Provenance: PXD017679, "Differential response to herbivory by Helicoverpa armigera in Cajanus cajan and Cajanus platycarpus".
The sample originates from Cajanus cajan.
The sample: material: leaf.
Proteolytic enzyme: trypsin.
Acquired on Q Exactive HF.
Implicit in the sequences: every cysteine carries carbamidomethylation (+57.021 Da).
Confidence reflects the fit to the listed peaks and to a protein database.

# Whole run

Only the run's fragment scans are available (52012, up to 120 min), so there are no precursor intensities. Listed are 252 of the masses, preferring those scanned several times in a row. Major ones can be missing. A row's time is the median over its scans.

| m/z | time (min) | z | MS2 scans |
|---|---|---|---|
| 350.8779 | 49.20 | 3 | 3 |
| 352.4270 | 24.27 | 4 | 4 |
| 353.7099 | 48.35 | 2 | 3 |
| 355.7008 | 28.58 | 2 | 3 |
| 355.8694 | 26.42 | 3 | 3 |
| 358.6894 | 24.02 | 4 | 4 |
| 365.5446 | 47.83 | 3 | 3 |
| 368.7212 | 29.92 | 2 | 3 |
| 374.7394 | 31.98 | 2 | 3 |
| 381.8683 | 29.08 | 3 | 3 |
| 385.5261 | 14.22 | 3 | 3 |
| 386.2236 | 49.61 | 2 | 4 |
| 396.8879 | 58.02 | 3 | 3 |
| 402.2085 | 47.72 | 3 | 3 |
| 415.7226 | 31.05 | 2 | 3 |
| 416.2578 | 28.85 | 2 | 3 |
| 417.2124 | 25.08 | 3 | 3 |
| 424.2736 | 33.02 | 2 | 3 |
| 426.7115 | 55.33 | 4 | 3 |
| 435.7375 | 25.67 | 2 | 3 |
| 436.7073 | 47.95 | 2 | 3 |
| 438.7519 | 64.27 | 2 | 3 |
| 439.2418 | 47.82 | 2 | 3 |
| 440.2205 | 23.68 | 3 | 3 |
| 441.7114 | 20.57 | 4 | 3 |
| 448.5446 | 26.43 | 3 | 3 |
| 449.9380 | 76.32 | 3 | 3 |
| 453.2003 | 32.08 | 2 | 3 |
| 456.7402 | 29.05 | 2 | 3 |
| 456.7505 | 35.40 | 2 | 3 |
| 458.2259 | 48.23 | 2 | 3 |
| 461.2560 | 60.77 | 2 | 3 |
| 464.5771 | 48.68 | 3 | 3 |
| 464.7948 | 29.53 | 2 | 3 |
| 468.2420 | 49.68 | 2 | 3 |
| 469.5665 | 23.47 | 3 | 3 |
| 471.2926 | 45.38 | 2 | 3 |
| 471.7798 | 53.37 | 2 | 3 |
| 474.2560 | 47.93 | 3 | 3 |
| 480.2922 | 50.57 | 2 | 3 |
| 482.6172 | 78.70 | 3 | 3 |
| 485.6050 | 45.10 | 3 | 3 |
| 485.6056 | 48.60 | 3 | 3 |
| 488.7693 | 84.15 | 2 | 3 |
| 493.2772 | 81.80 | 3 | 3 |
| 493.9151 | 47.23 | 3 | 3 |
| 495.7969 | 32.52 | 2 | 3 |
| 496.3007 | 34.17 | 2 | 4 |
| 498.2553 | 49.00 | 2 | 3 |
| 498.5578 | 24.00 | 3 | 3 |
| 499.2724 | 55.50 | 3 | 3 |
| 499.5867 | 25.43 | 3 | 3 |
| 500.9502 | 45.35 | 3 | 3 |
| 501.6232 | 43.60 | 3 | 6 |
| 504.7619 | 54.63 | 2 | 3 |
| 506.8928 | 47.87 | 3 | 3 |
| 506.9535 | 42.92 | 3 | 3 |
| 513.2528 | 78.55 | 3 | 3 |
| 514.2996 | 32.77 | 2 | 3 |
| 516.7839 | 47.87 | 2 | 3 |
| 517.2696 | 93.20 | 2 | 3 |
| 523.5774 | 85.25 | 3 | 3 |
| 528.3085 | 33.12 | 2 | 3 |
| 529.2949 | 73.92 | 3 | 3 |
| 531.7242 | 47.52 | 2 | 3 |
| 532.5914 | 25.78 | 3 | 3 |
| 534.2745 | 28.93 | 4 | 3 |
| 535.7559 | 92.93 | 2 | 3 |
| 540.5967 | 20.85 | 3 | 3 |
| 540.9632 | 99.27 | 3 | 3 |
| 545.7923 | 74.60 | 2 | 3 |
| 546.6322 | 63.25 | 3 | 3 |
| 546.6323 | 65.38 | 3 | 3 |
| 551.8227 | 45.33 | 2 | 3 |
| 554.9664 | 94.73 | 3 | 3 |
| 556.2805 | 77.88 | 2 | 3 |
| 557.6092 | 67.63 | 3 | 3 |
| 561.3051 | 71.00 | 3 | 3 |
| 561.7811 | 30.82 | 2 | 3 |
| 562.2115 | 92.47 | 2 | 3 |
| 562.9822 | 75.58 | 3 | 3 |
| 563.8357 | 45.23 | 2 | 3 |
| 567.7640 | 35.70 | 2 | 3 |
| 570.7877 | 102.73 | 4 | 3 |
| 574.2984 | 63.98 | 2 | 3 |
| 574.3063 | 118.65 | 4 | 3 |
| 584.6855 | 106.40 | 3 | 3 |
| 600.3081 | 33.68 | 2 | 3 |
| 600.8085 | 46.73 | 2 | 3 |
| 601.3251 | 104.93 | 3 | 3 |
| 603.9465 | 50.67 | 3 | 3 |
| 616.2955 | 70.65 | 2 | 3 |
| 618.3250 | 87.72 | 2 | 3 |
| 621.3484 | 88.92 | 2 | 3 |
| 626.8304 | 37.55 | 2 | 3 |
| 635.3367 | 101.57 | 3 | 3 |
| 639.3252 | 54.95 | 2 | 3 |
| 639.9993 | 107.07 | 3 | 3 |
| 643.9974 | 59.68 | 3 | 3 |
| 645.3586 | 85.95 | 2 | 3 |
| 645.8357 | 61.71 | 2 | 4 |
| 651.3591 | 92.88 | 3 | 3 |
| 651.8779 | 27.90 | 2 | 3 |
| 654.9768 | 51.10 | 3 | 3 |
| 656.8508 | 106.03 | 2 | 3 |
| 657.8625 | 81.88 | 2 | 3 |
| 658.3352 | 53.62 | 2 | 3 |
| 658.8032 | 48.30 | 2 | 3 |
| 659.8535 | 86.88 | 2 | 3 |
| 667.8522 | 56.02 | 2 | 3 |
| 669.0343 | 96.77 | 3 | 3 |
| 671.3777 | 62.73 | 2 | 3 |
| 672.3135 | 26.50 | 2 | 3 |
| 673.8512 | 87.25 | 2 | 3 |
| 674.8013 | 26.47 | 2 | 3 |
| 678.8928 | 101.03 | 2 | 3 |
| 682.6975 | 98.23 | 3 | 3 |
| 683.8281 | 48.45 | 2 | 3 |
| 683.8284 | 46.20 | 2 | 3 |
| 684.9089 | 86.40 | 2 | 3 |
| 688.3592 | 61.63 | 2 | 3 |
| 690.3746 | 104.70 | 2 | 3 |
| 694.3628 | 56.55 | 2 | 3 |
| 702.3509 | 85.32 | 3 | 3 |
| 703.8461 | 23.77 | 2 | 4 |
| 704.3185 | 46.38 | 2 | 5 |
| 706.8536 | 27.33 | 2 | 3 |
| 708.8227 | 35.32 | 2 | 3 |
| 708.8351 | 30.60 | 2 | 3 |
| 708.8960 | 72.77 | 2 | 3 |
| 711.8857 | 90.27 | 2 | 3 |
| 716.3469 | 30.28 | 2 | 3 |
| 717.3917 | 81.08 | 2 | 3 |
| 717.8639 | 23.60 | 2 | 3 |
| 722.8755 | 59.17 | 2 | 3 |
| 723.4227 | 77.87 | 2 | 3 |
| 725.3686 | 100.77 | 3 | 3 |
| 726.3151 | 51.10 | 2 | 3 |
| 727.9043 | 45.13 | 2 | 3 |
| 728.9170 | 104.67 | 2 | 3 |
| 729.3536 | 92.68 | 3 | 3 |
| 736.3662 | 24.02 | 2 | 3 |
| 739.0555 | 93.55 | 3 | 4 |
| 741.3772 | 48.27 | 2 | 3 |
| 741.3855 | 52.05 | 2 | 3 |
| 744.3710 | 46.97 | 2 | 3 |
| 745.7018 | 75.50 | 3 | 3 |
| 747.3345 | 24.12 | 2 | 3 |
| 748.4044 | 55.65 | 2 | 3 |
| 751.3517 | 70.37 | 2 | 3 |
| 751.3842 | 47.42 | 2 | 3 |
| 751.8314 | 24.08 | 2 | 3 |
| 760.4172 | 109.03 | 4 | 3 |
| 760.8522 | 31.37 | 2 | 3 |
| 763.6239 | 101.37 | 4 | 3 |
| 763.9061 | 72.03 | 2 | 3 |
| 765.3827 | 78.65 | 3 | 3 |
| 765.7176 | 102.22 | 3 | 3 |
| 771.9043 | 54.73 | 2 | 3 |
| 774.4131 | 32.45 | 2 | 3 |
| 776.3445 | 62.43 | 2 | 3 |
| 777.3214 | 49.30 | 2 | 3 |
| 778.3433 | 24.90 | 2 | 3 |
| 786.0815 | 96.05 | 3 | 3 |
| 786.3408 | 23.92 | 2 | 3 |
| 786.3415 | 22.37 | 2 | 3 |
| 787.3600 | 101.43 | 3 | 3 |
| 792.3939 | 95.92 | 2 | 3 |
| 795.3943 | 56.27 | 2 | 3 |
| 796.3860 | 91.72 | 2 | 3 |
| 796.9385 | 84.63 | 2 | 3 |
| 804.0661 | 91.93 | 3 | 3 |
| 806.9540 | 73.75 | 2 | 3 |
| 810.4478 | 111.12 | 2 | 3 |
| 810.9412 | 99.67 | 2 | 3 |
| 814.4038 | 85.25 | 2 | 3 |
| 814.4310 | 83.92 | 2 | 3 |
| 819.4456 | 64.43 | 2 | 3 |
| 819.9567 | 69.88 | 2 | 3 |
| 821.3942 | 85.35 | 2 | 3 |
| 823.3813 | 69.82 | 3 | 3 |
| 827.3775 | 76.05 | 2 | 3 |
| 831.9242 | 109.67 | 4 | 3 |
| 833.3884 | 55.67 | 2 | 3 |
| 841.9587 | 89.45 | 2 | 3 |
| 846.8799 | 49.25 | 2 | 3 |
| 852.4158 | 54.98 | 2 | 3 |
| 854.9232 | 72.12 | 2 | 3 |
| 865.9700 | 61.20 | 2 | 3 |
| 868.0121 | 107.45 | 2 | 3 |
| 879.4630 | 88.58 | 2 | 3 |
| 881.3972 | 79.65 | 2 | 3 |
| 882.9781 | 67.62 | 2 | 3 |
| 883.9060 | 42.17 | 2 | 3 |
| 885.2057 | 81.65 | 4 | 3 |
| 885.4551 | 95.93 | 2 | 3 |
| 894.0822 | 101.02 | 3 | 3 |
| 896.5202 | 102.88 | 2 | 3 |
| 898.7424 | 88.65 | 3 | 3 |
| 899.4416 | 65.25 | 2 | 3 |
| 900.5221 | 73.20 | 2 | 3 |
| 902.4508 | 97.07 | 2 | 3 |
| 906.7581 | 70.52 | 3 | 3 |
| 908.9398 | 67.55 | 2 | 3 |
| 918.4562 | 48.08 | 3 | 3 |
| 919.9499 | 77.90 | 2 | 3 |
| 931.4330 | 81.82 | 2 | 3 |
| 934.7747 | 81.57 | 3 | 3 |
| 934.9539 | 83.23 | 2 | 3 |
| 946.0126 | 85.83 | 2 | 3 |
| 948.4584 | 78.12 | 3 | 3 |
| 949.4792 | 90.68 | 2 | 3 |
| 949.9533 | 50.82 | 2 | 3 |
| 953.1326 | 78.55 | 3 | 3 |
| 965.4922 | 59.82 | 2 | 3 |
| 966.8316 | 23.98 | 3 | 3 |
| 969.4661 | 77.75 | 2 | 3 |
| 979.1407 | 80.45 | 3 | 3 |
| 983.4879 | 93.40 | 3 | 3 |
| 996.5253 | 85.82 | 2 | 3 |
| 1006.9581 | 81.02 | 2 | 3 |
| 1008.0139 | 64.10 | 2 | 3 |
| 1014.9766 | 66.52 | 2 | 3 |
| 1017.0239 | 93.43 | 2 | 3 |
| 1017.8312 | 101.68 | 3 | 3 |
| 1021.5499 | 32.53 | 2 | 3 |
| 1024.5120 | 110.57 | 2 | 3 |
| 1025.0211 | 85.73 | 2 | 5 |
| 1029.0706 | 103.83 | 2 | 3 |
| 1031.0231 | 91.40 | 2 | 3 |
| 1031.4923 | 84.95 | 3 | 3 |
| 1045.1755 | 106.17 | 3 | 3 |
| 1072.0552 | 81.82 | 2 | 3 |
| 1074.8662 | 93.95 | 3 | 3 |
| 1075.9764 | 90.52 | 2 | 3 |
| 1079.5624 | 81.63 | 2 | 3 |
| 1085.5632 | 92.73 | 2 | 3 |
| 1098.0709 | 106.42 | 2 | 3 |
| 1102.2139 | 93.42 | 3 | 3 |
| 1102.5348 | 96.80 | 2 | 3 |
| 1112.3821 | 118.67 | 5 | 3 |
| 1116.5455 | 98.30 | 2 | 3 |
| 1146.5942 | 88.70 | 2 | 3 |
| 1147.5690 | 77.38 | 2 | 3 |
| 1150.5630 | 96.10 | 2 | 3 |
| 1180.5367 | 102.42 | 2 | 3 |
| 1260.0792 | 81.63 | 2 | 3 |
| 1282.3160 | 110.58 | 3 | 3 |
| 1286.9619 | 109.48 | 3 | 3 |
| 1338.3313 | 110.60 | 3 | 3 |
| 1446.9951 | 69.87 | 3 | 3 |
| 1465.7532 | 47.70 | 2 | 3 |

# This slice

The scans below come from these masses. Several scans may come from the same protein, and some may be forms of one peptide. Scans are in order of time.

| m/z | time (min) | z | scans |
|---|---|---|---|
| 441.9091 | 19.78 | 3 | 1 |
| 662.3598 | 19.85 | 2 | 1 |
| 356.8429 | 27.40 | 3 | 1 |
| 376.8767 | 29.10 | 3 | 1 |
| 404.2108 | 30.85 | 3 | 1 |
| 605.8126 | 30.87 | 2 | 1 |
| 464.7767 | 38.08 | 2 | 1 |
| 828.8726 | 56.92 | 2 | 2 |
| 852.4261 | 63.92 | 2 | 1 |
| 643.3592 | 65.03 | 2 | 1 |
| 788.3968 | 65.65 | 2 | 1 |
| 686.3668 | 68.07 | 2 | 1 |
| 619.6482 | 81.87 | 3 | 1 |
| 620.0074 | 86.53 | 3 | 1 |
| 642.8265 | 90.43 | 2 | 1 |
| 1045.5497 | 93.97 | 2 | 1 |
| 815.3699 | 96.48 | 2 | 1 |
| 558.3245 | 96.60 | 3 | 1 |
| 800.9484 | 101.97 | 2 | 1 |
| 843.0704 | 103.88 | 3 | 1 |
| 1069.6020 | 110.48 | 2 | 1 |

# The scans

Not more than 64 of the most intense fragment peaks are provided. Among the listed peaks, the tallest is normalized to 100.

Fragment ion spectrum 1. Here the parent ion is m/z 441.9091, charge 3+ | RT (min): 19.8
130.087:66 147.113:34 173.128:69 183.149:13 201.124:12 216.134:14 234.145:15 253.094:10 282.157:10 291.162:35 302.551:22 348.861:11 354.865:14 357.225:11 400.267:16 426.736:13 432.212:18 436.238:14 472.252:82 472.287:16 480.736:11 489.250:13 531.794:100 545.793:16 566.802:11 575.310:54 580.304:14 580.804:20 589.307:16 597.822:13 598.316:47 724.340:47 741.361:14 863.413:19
Fragment ions:
- y1 +K, 147.113
- y2 +S, 234.145
- y7^2+, 426.736
- b2 +SL, 201.124
- b3 +R, 357.225
- b4 +D, 472.252
- b6 +HD, 724.340
- b8^2+ +RP, 489.250
- b9^2+ +L, 545.793
- b10^2+ +S, 589.307
- y1-17, 130.087
- y2-18, 216.134
- b7-17, 863.413
- b7-17^2+, 432.212
- b8-17^2+, 480.736
- b10-18^2+, 580.304
- a2, 173.128
- prec-17^3+, 436.238
- int DH, 253.094
Possible sequences:
1. SLRDHDRPLSK	0.99
Source protein: Phosphoglycerate mutase gpmB (KK1_017135, A0A151T6E7)

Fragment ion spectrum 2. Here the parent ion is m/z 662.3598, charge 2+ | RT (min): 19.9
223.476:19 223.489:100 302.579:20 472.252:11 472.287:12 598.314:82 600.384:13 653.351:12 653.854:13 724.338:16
Fragment ions:
- y5, 600.384
- b4, 472.252
- b6 +HD, 724.338
- prec-18^2+, 653.351
- prec-17^2+, 653.854
Possible sequences:
1. SLRDHDRPLSK	0.60
Source protein: Phosphoglycerate mutase gpmB (KK1_017135, A0A151T6E7), if the peptide is right

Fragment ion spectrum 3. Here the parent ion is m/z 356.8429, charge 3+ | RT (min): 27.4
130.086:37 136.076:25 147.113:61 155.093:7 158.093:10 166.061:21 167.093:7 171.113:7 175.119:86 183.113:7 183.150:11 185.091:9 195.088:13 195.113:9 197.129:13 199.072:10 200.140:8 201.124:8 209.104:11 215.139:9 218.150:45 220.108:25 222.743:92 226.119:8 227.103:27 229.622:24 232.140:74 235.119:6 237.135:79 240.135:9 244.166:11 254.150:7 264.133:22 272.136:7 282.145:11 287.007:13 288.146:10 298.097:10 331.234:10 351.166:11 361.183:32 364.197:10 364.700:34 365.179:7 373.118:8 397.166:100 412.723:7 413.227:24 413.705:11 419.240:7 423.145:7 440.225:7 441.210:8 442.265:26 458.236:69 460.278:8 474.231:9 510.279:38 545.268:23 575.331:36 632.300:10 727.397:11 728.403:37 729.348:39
Fragment ions:
- y1 +K, 147.113
- y2 +A, 218.150
- y3 +L, 331.234
- y4 +E, 460.278
- b2 +VH, 237.135
- b3 +C, 397.166
- y1-17, 130.086
- y2-18, 200.140
- y2-17, 201.124
- y4-18, 442.265
- prec-17^3+, 351.166
- int CPD, 373.118
Possible sequences:
1. VHCPDELAK	0.95
Source protein: RNA helicase (KK1_038376, A0A151RCB2)

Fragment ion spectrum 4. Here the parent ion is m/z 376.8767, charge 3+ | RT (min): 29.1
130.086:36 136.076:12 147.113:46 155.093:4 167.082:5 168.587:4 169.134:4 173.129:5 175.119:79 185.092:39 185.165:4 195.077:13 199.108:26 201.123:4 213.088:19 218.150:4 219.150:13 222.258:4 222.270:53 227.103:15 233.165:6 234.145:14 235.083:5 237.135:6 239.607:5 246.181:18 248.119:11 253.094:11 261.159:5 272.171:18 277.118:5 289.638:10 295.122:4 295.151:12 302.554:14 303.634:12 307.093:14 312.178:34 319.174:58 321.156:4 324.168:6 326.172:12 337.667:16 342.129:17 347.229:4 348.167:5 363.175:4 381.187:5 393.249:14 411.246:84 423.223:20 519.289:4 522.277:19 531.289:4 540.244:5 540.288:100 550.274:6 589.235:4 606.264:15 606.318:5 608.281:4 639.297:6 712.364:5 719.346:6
Fragment ions:
- y1 +K, 147.113
- y2 +V, 246.181
- y3 +F, 393.249
- b3 +KDH, 381.187
- b4^2+ +N, 248.119
- y1-17, 130.086
- b2-17, 227.103
- b3-18, 363.175
- b4-17^2+, 239.607
- b5-17, 606.264
- b5-17^2+, 303.634
- b6-17, 719.346
Possible sequences:
1. KDHNQLFVK	0.75
Source protein: RNA helicase (KK1_038376, A0A151RCB2), if the peptide is right

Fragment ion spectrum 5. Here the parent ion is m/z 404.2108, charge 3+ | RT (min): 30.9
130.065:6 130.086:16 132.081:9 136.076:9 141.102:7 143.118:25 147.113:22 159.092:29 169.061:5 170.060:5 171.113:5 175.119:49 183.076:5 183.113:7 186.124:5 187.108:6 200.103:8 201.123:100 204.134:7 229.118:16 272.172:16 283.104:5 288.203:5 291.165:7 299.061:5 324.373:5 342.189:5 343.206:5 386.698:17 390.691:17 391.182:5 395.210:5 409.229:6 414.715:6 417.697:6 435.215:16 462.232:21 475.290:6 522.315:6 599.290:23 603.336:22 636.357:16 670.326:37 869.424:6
Fragment ions:
- y1 +K, 147.113
- y2 +G, 204.134
- y3 +S, 291.165
- y5 +NG, 462.232
- y6 +H, 599.290
- y7 +A, 670.326
- y9 +AQ, 869.424
- y9^2+, 435.215
- b2 +DL, 229.118
- y1-17, 130.086
- y2-18, 186.124
- y2-17, 187.108
- y8-18^2+, 390.691
- y8-17^2+, 391.182
- a2, 201.123
- int AQ, 200.103
Possible sequences:
1. DLIAQAHNGSGK	0.99
Source protein: RNA helicase (KK1_038376, A0A151RCB2)

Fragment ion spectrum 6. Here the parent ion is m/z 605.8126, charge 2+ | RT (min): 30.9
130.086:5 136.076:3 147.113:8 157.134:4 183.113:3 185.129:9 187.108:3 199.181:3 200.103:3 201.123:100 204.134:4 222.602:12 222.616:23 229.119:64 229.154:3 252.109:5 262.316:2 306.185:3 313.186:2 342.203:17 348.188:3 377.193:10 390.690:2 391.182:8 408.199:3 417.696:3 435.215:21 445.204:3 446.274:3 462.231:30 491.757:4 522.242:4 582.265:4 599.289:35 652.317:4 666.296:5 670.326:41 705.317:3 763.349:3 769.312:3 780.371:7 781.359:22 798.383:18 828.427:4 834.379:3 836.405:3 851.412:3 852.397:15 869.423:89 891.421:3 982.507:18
Same neutral mass as scan 5, in a different charge state and at about the same time. The peaks in common include that scan's b2, y1, y2, y5, y6, y7, y9 and y9^2+.
Fragment ions:
- y1 +K, 147.113
- y2 +G, 204.134
- y4 +GS, 348.188
- y5 +N, 462.231
- y6 +H, 599.289
- y7 +A, 670.326
- y8 +Q, 798.383
- y9 +A, 869.423
- y9^2+, 435.215
- y10 +I, 982.507
- y10^2+, 491.757
- b2 +DL, 229.119
- b3 +I, 342.203
- y1-17, 130.086
- y2-17, 187.108
- y5-17, 445.204
- y6-17, 582.265
- y7-18, 652.317
- y8-18, 780.371
- y8-17, 781.359
- y8-18^2+, 390.690
- y8-17^2+, 391.182
- y9-18, 851.412
- y9-17, 852.397
- a2, 201.123
- int IA-28, 157.134
- int IA, 185.129
- int AQ, 200.103
- int HN, 252.109
- int IAQ, 313.186
- int AQAH, 408.199
Possible sequences:
1. DLIAQAHNGSGK	0.99
Source protein: RNA helicase (KK1_038376, A0A151RCB2)

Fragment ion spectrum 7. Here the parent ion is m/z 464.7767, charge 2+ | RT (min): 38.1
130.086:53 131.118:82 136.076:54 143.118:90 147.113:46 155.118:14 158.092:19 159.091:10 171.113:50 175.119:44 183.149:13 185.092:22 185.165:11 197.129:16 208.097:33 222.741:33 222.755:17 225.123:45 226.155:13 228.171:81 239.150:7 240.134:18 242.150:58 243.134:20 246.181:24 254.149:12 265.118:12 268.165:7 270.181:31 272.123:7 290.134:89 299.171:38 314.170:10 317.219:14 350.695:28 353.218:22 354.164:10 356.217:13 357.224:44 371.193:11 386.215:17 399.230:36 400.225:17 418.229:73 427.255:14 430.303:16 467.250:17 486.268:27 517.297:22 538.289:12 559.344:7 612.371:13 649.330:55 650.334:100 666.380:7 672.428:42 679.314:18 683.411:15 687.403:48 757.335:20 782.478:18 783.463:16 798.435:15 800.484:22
Fragment ions:
- y3 +PSS, 290.134
- y4 +K, 418.229
- y5 +V, 517.297
- y7 +GI, 687.403
- b2 +LQ, 242.150
- b3 +G, 299.171
- y3-18, 272.123
- y6-18, 612.371
- y8-17, 798.435
- y8-18^2+, 399.230
- b2-17, 225.123
- int GIV, 270.181
Possible sequences:
1. LQGIVKPSS	0.85
Source protein: Phosphoglycerate mutase gpmB (KK1_017135, A0A151T6E7)

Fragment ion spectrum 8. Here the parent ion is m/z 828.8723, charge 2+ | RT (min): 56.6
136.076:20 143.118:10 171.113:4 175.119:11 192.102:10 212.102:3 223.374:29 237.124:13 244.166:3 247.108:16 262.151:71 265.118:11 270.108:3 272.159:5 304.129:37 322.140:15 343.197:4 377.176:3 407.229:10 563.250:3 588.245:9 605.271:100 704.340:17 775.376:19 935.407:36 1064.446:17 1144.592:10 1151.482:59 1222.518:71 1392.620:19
Fragment ions:
- y1 +R, 175.119
- y2 +S, 262.151
- y3 +D, 377.176
- y5 +PM, 605.271
- y6 +V, 704.340
- y7 +A, 775.376
- y8 +C, 935.407
- y9 +E, 1064.446
- y10 +S, 1151.482
- y11 +A, 1222.518
- y13 +GI, 1392.620
- b2 +YT, 265.118
- b3 +G, 322.140
- y5-17, 588.245
- b2-18, 247.108
- b3-18, 304.129
- a2, 237.124
- int GI-28, 143.118
- int GI, 171.113
- int TGI, 272.159
- int TGIA, 343.197
- Y immonium, 136.076
Possible sequences:
1. YTGIASECAVPMDSR	0.99
Source protein: RNA helicase (KK1_038376, A0A151RCB2)

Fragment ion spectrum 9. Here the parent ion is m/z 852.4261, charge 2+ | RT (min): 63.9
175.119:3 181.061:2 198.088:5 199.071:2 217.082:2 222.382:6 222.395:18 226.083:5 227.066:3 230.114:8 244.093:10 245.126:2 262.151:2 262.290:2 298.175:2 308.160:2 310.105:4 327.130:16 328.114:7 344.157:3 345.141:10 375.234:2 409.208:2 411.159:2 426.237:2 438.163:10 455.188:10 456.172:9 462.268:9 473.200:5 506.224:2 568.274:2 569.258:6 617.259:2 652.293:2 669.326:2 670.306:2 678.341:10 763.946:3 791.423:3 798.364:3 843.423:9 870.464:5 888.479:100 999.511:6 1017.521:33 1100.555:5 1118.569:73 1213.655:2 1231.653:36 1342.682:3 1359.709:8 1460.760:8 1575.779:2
Fragment ions:
- y1 +R, 175.119
- y2 +S, 262.151
- y3 +I, 375.234
- y4 +S, 462.268
- y6 +SE, 678.341
- y7 +L, 791.423
- y8 +P, 888.479
- y9 +E, 1017.521
- y10 +T, 1118.569
- y11 +L, 1231.653
- y12 +Q, 1359.709
- y13 +T, 1460.760
- y14 +D, 1575.779
- b2 +QD, 244.093
- b3 +T, 345.141
- b4 +Q, 473.200
- y2-17, 245.126
- y8-18, 870.464
- y9-18, 999.511
- y10-18, 1100.555
- y12-17, 1342.682
- b2-18, 226.083
- b2-17, 227.066
- b3-18, 327.130
- b3-17, 328.114
- b4-18, 455.188
- b4-17, 456.172
- b5-18, 568.274
- b5-17, 569.258
- b6-18, 669.326
- b6-17, 670.306
- b7-18, 798.364
- prec-18^2+, 843.423
- int DT-18, 199.071
- int DT, 217.082
- int TQ, 230.114
- int PLS, 298.175
Possible sequences:
1. QDTQLTEPLSESISR	0.99
Source protein: Phosphoglycerate mutase gpmB (KK1_017135, A0A151T6E7)

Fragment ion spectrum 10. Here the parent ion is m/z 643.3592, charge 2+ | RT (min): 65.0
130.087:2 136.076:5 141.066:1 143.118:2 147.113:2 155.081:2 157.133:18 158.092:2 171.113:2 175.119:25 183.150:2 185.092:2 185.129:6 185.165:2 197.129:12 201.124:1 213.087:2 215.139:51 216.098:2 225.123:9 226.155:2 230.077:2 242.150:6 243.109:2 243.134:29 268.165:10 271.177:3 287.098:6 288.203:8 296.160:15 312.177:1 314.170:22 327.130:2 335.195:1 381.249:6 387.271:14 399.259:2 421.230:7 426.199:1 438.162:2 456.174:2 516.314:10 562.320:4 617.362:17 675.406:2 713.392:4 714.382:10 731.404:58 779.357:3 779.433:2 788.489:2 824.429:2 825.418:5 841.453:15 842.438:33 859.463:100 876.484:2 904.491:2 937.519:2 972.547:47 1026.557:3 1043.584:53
Fragment ions:
- y1 +R, 175.119
- y2 +L, 288.203
- y3 +V, 387.271
- y4 +E, 516.314
- y5 +T, 617.362
- y6 +N, 731.404
- y7 +Q, 859.463
- y8 +I, 972.547
- y9 +A, 1043.584
- b2 +EL, 243.134
- b3 +A, 314.170
- y1-17, 158.092
- y2-17, 271.177
- y6-18, 713.392
- y6-17, 714.382
- y7-18, 841.453
- y7-17, 842.438
- y7-18^2+, 421.230
- y9-17, 1026.557
- b2-18, 225.123
- b3-18, 296.160
- a2, 215.139
- int LA-28, 157.133
- int LA, 185.129
- int NT, 216.098
- int IQ, 242.150
- int QN, 243.109
Possible sequences:
1. ELAIQNTEVLR	0.99
Source protein: RNA helicase (KK1_038376, A0A151RCB2)

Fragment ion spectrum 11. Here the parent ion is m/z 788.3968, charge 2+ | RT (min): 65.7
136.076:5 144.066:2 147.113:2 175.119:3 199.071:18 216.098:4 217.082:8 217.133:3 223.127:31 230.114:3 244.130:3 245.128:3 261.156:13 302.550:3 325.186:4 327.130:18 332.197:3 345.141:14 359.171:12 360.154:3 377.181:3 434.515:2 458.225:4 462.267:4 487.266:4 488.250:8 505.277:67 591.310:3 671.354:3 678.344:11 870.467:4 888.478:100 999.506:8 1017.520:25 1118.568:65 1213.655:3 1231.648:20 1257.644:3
Compared with scan 9, this peptide measures about 128.06 Da lighter. Shared peaks include that scan's y1, y4, y6, y8, y9, y10 and y11. Moved by the same mass: scan 9's b3 to 217.082 (b2 here), b4 to 345.141 (b3 here).
Fragment ions:
- y1 +R, 175.119
- y4 +SIS, 462.267
- y5 +E, 591.310
- y6 +S, 678.344
- y8 +PL, 888.478
- y9 +E, 1017.520
- y10 +T, 1118.568
- y11 +L, 1231.648
- b2 +DT, 217.082
- b3 +Q, 345.141
- b4 +L, 458.225
- y8-18, 870.467
- y9-18, 999.506
- y12-18^2+, 671.354
- b2-18, 199.071
- b3-18, 327.130
- int TQ, 230.114
Possible sequences:
1. DTQLTEPLSESISR	0.99
Source protein: Phosphoglycerate mutase gpmB (KK1_017135, A0A151T6E7)

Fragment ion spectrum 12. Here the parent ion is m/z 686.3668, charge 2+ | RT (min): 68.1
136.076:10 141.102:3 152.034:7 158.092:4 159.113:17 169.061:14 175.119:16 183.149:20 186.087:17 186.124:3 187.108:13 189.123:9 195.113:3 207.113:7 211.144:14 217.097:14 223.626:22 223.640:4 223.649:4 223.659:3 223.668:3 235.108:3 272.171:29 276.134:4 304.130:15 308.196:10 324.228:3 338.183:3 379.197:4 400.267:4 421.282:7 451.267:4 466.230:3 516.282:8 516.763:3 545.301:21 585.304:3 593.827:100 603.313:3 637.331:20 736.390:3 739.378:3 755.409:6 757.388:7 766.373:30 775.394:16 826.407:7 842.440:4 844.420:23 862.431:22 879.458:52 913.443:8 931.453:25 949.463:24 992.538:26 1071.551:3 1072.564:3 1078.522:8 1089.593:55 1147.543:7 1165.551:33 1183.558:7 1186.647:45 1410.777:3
Fragment ions:
- y1 +R, 175.119
- y2 +Y, 338.183
- y3 +L, 451.267
- y5 +GE, 637.331
- y6 +E, 766.373
- y7 +I, 879.458
- y8 +I, 992.538
- y9 +P, 1089.593
- y9^2+, 545.301
- y10 +P, 1186.647
- y10^2+, 593.827
- b2 +GQ, 186.087
- y7-17, 862.431
- y9-17, 1072.564
- b2-17, 169.061
- b8-17, 775.394
- a2, 158.092
- int PI-28, 183.149
- int PP, 195.113
- int PI, 211.144
- int PPI, 308.196
- int PII, 324.228
- int PPII, 421.282
- Y immonium, 136.076
Possible sequences:
1. GQPPIIEGELYR	0.99
Source protein: Nuclear migration protein nudC (KK1_009103, A0A151TS61)

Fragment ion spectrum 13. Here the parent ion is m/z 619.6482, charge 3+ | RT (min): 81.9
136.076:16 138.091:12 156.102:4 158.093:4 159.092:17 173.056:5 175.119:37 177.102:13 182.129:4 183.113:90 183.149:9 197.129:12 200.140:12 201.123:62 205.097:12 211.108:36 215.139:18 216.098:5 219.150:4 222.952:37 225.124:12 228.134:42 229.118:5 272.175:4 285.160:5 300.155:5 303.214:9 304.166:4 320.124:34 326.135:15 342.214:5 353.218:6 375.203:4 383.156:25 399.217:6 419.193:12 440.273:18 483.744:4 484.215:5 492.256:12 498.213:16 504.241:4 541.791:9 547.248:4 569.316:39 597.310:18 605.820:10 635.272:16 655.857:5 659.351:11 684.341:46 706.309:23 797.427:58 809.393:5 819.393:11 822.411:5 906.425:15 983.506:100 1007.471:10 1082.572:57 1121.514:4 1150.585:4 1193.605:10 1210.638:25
Fragment ions: no assignments
Possible sequences: unassigned

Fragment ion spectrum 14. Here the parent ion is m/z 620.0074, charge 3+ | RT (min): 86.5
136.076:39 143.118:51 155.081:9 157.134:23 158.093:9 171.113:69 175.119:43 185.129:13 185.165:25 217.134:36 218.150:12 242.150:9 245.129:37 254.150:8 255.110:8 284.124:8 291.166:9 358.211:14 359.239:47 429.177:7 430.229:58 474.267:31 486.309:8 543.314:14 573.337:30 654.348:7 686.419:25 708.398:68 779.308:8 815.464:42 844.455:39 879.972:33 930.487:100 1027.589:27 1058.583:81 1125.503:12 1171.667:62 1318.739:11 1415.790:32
Fragment ions: no assignments
Possible sequences: none found

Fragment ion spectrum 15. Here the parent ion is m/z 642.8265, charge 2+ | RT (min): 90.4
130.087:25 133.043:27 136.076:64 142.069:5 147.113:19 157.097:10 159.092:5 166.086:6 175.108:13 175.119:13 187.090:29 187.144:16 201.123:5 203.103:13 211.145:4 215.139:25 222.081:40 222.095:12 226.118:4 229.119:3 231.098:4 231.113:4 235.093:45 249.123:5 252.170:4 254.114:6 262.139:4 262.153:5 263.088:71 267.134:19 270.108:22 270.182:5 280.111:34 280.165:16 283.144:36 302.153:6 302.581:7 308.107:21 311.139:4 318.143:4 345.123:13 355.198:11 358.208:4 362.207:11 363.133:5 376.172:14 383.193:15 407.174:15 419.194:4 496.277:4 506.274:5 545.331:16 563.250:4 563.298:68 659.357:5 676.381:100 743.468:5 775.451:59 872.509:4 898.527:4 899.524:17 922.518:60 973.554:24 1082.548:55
Fragment ions:
- y1 +R, 175.119
- y2 +S, 262.153
- y4 +ML, 506.274
- y5 +G, 563.298
- y6 +L, 676.381
- y7 +V, 775.451
- y8 +F, 922.518
- y9 +C, 1082.548
- b2 +TT, 203.103
- b3 +C, 363.133
- y3-17, 358.208
- y6-17, 659.357
- b3-18, 345.123
- a2, 175.108
- int VLG, 270.182
- int LGM, 302.153
- int CFV, 407.174
- C(cam) immonium, 133.043
Possible sequences:
1. TTCFVLGMLSR	0.99
Source protein: RNA helicase (KK1_038376, A0A151RCB2)

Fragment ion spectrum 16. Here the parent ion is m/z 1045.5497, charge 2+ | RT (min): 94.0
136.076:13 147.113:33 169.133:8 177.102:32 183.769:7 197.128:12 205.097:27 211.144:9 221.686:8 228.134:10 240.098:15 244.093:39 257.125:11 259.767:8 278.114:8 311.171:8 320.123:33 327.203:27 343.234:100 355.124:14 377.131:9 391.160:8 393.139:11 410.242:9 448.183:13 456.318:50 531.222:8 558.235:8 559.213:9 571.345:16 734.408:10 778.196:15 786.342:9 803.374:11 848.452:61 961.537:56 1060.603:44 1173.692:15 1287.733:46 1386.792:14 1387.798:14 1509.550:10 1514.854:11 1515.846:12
Fragment ions:
- y1 +K, 147.113
- y3 +PV, 343.234
- y4 +L, 456.318
- y5 +D, 571.345
- y6 +Y, 734.408
- y7 +N, 848.452
- y8 +I, 961.537
- y9 +V, 1060.603
- y10 +L, 1173.692
- y11 +N, 1287.733
- y12 +V, 1386.792
- y13 +Q, 1514.854
- b2 +GF, 205.097
- b3 +D, 320.123
- b4 +Q, 448.183
- b7 +QQV, 803.374
- b5-18, 558.235
- b5-17, 559.213
- b7-17, 786.342
- a2, 177.102
- int PV-28, 169.133
- int PV, 197.128
- int LP, 211.144
- int QV, 228.134
- int DQ, 244.093
- int QQ, 257.125
- int NY, 278.114
- int VNL, 327.203
- int FDQ, 391.160
- int NYD, 393.139
- Y immonium, 136.076
- y12 isotope, 1387.798
- y13 isotope, 1515.846
Possible sequences:
1. GFDQQQVNLVINYDLPVK	0.99
Source protein: RNA helicase (KK1_038376, A0A151RCB2)

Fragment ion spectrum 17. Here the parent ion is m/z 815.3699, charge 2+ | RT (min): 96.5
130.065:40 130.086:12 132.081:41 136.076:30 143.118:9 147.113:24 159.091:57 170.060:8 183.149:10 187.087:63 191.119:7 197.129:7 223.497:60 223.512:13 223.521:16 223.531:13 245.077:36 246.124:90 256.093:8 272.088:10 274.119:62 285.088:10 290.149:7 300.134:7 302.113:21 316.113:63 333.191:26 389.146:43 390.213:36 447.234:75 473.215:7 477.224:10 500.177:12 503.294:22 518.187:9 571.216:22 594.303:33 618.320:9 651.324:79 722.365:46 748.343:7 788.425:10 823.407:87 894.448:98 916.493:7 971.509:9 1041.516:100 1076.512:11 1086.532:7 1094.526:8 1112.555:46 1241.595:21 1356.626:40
Fragment ions:
- y1 +K, 147.113
- y2 +W, 333.191
- y3 +G, 390.213
- y4 +G, 447.234
- y5 +F, 594.303
- y6 +G, 651.324
- y7 +A, 722.365
- y8 +T, 823.407
- y9 +A, 894.448
- y10 +F, 1041.516
- y11 +A, 1112.555
- y12 +E, 1241.595
- y13 +D, 1356.626
- b2 +SW, 274.119
- b3 +D, 389.146
- b4 +E, 518.187
- y1-17, 130.086
- b4-18, 500.177
- b5-18, 571.216
- a2, 246.124
- int DE, 245.077
- int AFA, 290.149
- int WD, 302.113
- int DEA, 316.113
- W immonium, 159.091
Possible sequences:
1. SWDEAFATAGFGGWK	0.99
Source protein: Phosphoglycerate mutase gpmB (KK1_017135, A0A151T6E7)

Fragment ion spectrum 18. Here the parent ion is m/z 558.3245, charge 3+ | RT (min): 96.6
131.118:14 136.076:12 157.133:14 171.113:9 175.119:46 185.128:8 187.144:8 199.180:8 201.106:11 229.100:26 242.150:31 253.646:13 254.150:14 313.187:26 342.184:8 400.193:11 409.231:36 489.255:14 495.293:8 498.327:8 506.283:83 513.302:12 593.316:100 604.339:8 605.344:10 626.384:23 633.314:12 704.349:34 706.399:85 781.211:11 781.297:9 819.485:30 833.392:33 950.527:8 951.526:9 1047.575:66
Fragment ions:
- y1 +R, 175.119
- y3 +PH, 409.231
- y4 +P, 506.283
- y4^2+, 253.646
- y5 +S, 593.316
- y6 +L, 706.399
- y7 +I, 819.485
- y8 +M, 950.527
- y9 +P, 1047.575
- b2 +IQ, 242.150
- b3 +A, 313.187
- b5 +IS, 513.302
- b6 +L, 626.384
- y4-17, 489.255
- b5-18, 495.293
- int AI-28, 157.133
- int AI, 185.128
- int PM-28, 201.106
- int PM, 229.100
- int LPM, 342.184
- y8 isotope, 951.526
Possible sequences:
1. IQAISLPMILSPPHR	0.99
Source protein: RNA helicase (KK1_038376, A0A151RCB2)

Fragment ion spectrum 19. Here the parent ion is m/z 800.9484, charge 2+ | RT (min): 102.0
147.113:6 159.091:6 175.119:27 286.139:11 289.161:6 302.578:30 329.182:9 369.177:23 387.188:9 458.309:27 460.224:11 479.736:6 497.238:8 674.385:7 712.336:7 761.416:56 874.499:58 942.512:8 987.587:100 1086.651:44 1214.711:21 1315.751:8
Fragment ions:
- y1 +R, 175.119
- y4 +VLA, 458.309
- y6 +TD, 674.385
- y7 +S, 761.416
- y8 +I, 874.499
- y9 +L, 987.587
- y10 +V, 1086.651
- y11 +Q, 1214.711
- y12 +T, 1315.751
- b3 +DGL, 286.139
- b4 +T, 387.188
- b4-18, 369.177
- b5-18, 497.238
- int TQV, 329.182
Possible sequences:
1. DGLTQVLISTDVLAR	0.99
Source protein: RNA helicase (KK1_038376, A0A151RCB2)

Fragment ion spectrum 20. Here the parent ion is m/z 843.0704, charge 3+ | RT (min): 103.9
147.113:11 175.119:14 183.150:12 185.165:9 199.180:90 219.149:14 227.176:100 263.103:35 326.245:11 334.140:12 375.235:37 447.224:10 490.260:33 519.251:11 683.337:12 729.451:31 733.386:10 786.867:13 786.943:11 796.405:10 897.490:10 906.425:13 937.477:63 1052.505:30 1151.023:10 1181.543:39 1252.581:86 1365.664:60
Fragment ions:
- y1 +R, 175.119
- y3 +SL, 375.235
- y4 +D, 490.260
- y6 +KD, 733.386
- y8 +GF, 937.477
- y9 +D, 1052.505
- y10 +E, 1181.543
- y11 +A, 1252.581
- y12 +L, 1365.664
- y12^2+, 683.337
- y20^2+, 1151.023
- b2 +IL, 227.176
- b3 +V, 326.245
- a2, 199.180
- int FD, 263.103
Possible sequences:
1. ILVFDEADQMLAEDGFKDDSLR	0.99
Source protein: RNA helicase (KK1_038376, A0A151RCB2)

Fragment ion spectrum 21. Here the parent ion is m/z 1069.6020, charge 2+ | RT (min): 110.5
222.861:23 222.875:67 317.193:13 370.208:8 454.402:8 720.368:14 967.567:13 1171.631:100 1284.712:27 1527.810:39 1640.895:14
Fragment ions:
- y3 +AAR, 317.193
- y11, 1171.631
- y12 +I, 1284.712
- y14 +GW, 1527.810
- y15 +L, 1640.895
- b8, 967.567
- int LQQ, 370.208
Possible sequences:
1. KLQQLGWIPELILSSDAAR	0.90
Source protein: Phosphoglycerate mutase gpmB (KK1_017135, A0A151T6E7)

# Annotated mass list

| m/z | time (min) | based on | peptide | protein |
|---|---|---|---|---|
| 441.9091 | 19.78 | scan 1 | SLRDHDRPLSK | Phosphoglycerate mutase gpmB (A0A151T6E7) |
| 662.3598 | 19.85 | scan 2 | SLRDHDRPLSK (uncertain) | Phosphoglycerate mutase gpmB (A0A151T6E7), if the peptide is right |
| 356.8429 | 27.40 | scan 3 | VHCPDELAK | RNA helicase (A0A151RCB2) |
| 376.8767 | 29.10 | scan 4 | KDHNQLFVK (uncertain) | RNA helicase (A0A151RCB2), if the peptide is right |
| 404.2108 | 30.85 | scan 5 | DLIAQAHNGSGK | RNA helicase (A0A151RCB2) |
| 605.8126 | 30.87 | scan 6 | DLIAQAHNGSGK | RNA helicase (A0A151RCB2) |
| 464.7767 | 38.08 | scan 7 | LQGIVKPSS | Phosphoglycerate mutase gpmB (A0A151T6E7) |
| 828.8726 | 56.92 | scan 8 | YTGIASECAVPMDSR | RNA helicase (A0A151RCB2) |
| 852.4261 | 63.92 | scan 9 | QDTQLTEPLSESISR | Phosphoglycerate mutase gpmB (A0A151T6E7) |
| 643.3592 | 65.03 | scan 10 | ELAIQNTEVLR | RNA helicase (A0A151RCB2) |
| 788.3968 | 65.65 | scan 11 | DTQLTEPLSESISR | Phosphoglycerate mutase gpmB (A0A151T6E7) |
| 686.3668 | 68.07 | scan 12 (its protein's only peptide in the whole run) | GQPPIIEGELYR | Nuclear migration protein nudC (A0A151TS61) (rests on one peptide) |
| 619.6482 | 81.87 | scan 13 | unknown | - |
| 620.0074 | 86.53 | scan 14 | unknown | - |
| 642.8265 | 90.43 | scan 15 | TTCFVLGMLSR | RNA helicase (A0A151RCB2) |
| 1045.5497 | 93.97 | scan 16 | GFDQQQVNLVINYDLPVK | RNA helicase (A0A151RCB2) |
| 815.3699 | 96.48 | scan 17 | SWDEAFATAGFGGWK | Phosphoglycerate mutase gpmB (A0A151T6E7) |
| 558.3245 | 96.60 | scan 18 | IQAISLPMILSPPHR | RNA helicase (A0A151RCB2) |
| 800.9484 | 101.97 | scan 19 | DGLTQVLISTDVLAR | RNA helicase (A0A151RCB2) |
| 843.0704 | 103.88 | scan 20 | ILVFDEADQMLAEDGFKDDSLR | RNA helicase (A0A151RCB2) |
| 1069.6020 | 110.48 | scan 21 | KLQQLGWIPELILSSDAAR | Phosphoglycerate mutase gpmB (A0A151T6E7) |

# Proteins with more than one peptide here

- Scans 1, 7, 9, 11, 17 and 21: 6 peptides of Phosphoglycerate mutase gpmB (KK1_017135, A0A151T6E7). These scans cover residues 45-59, 75-85, 97-115 and 207-230 of its 230 residues. Scan 2 may belong here too.
- Scans 3, 5, 6, 8, 10, 15, 16, 18, 19 and 20: 9 peptides of RNA helicase (KK1_038376, A0A151RCB2). These scans cover residues 107-144, 162-172, 177-191, 230-251, 308-316 and 379-411 of its 489 residues. Scan 4 may belong here too.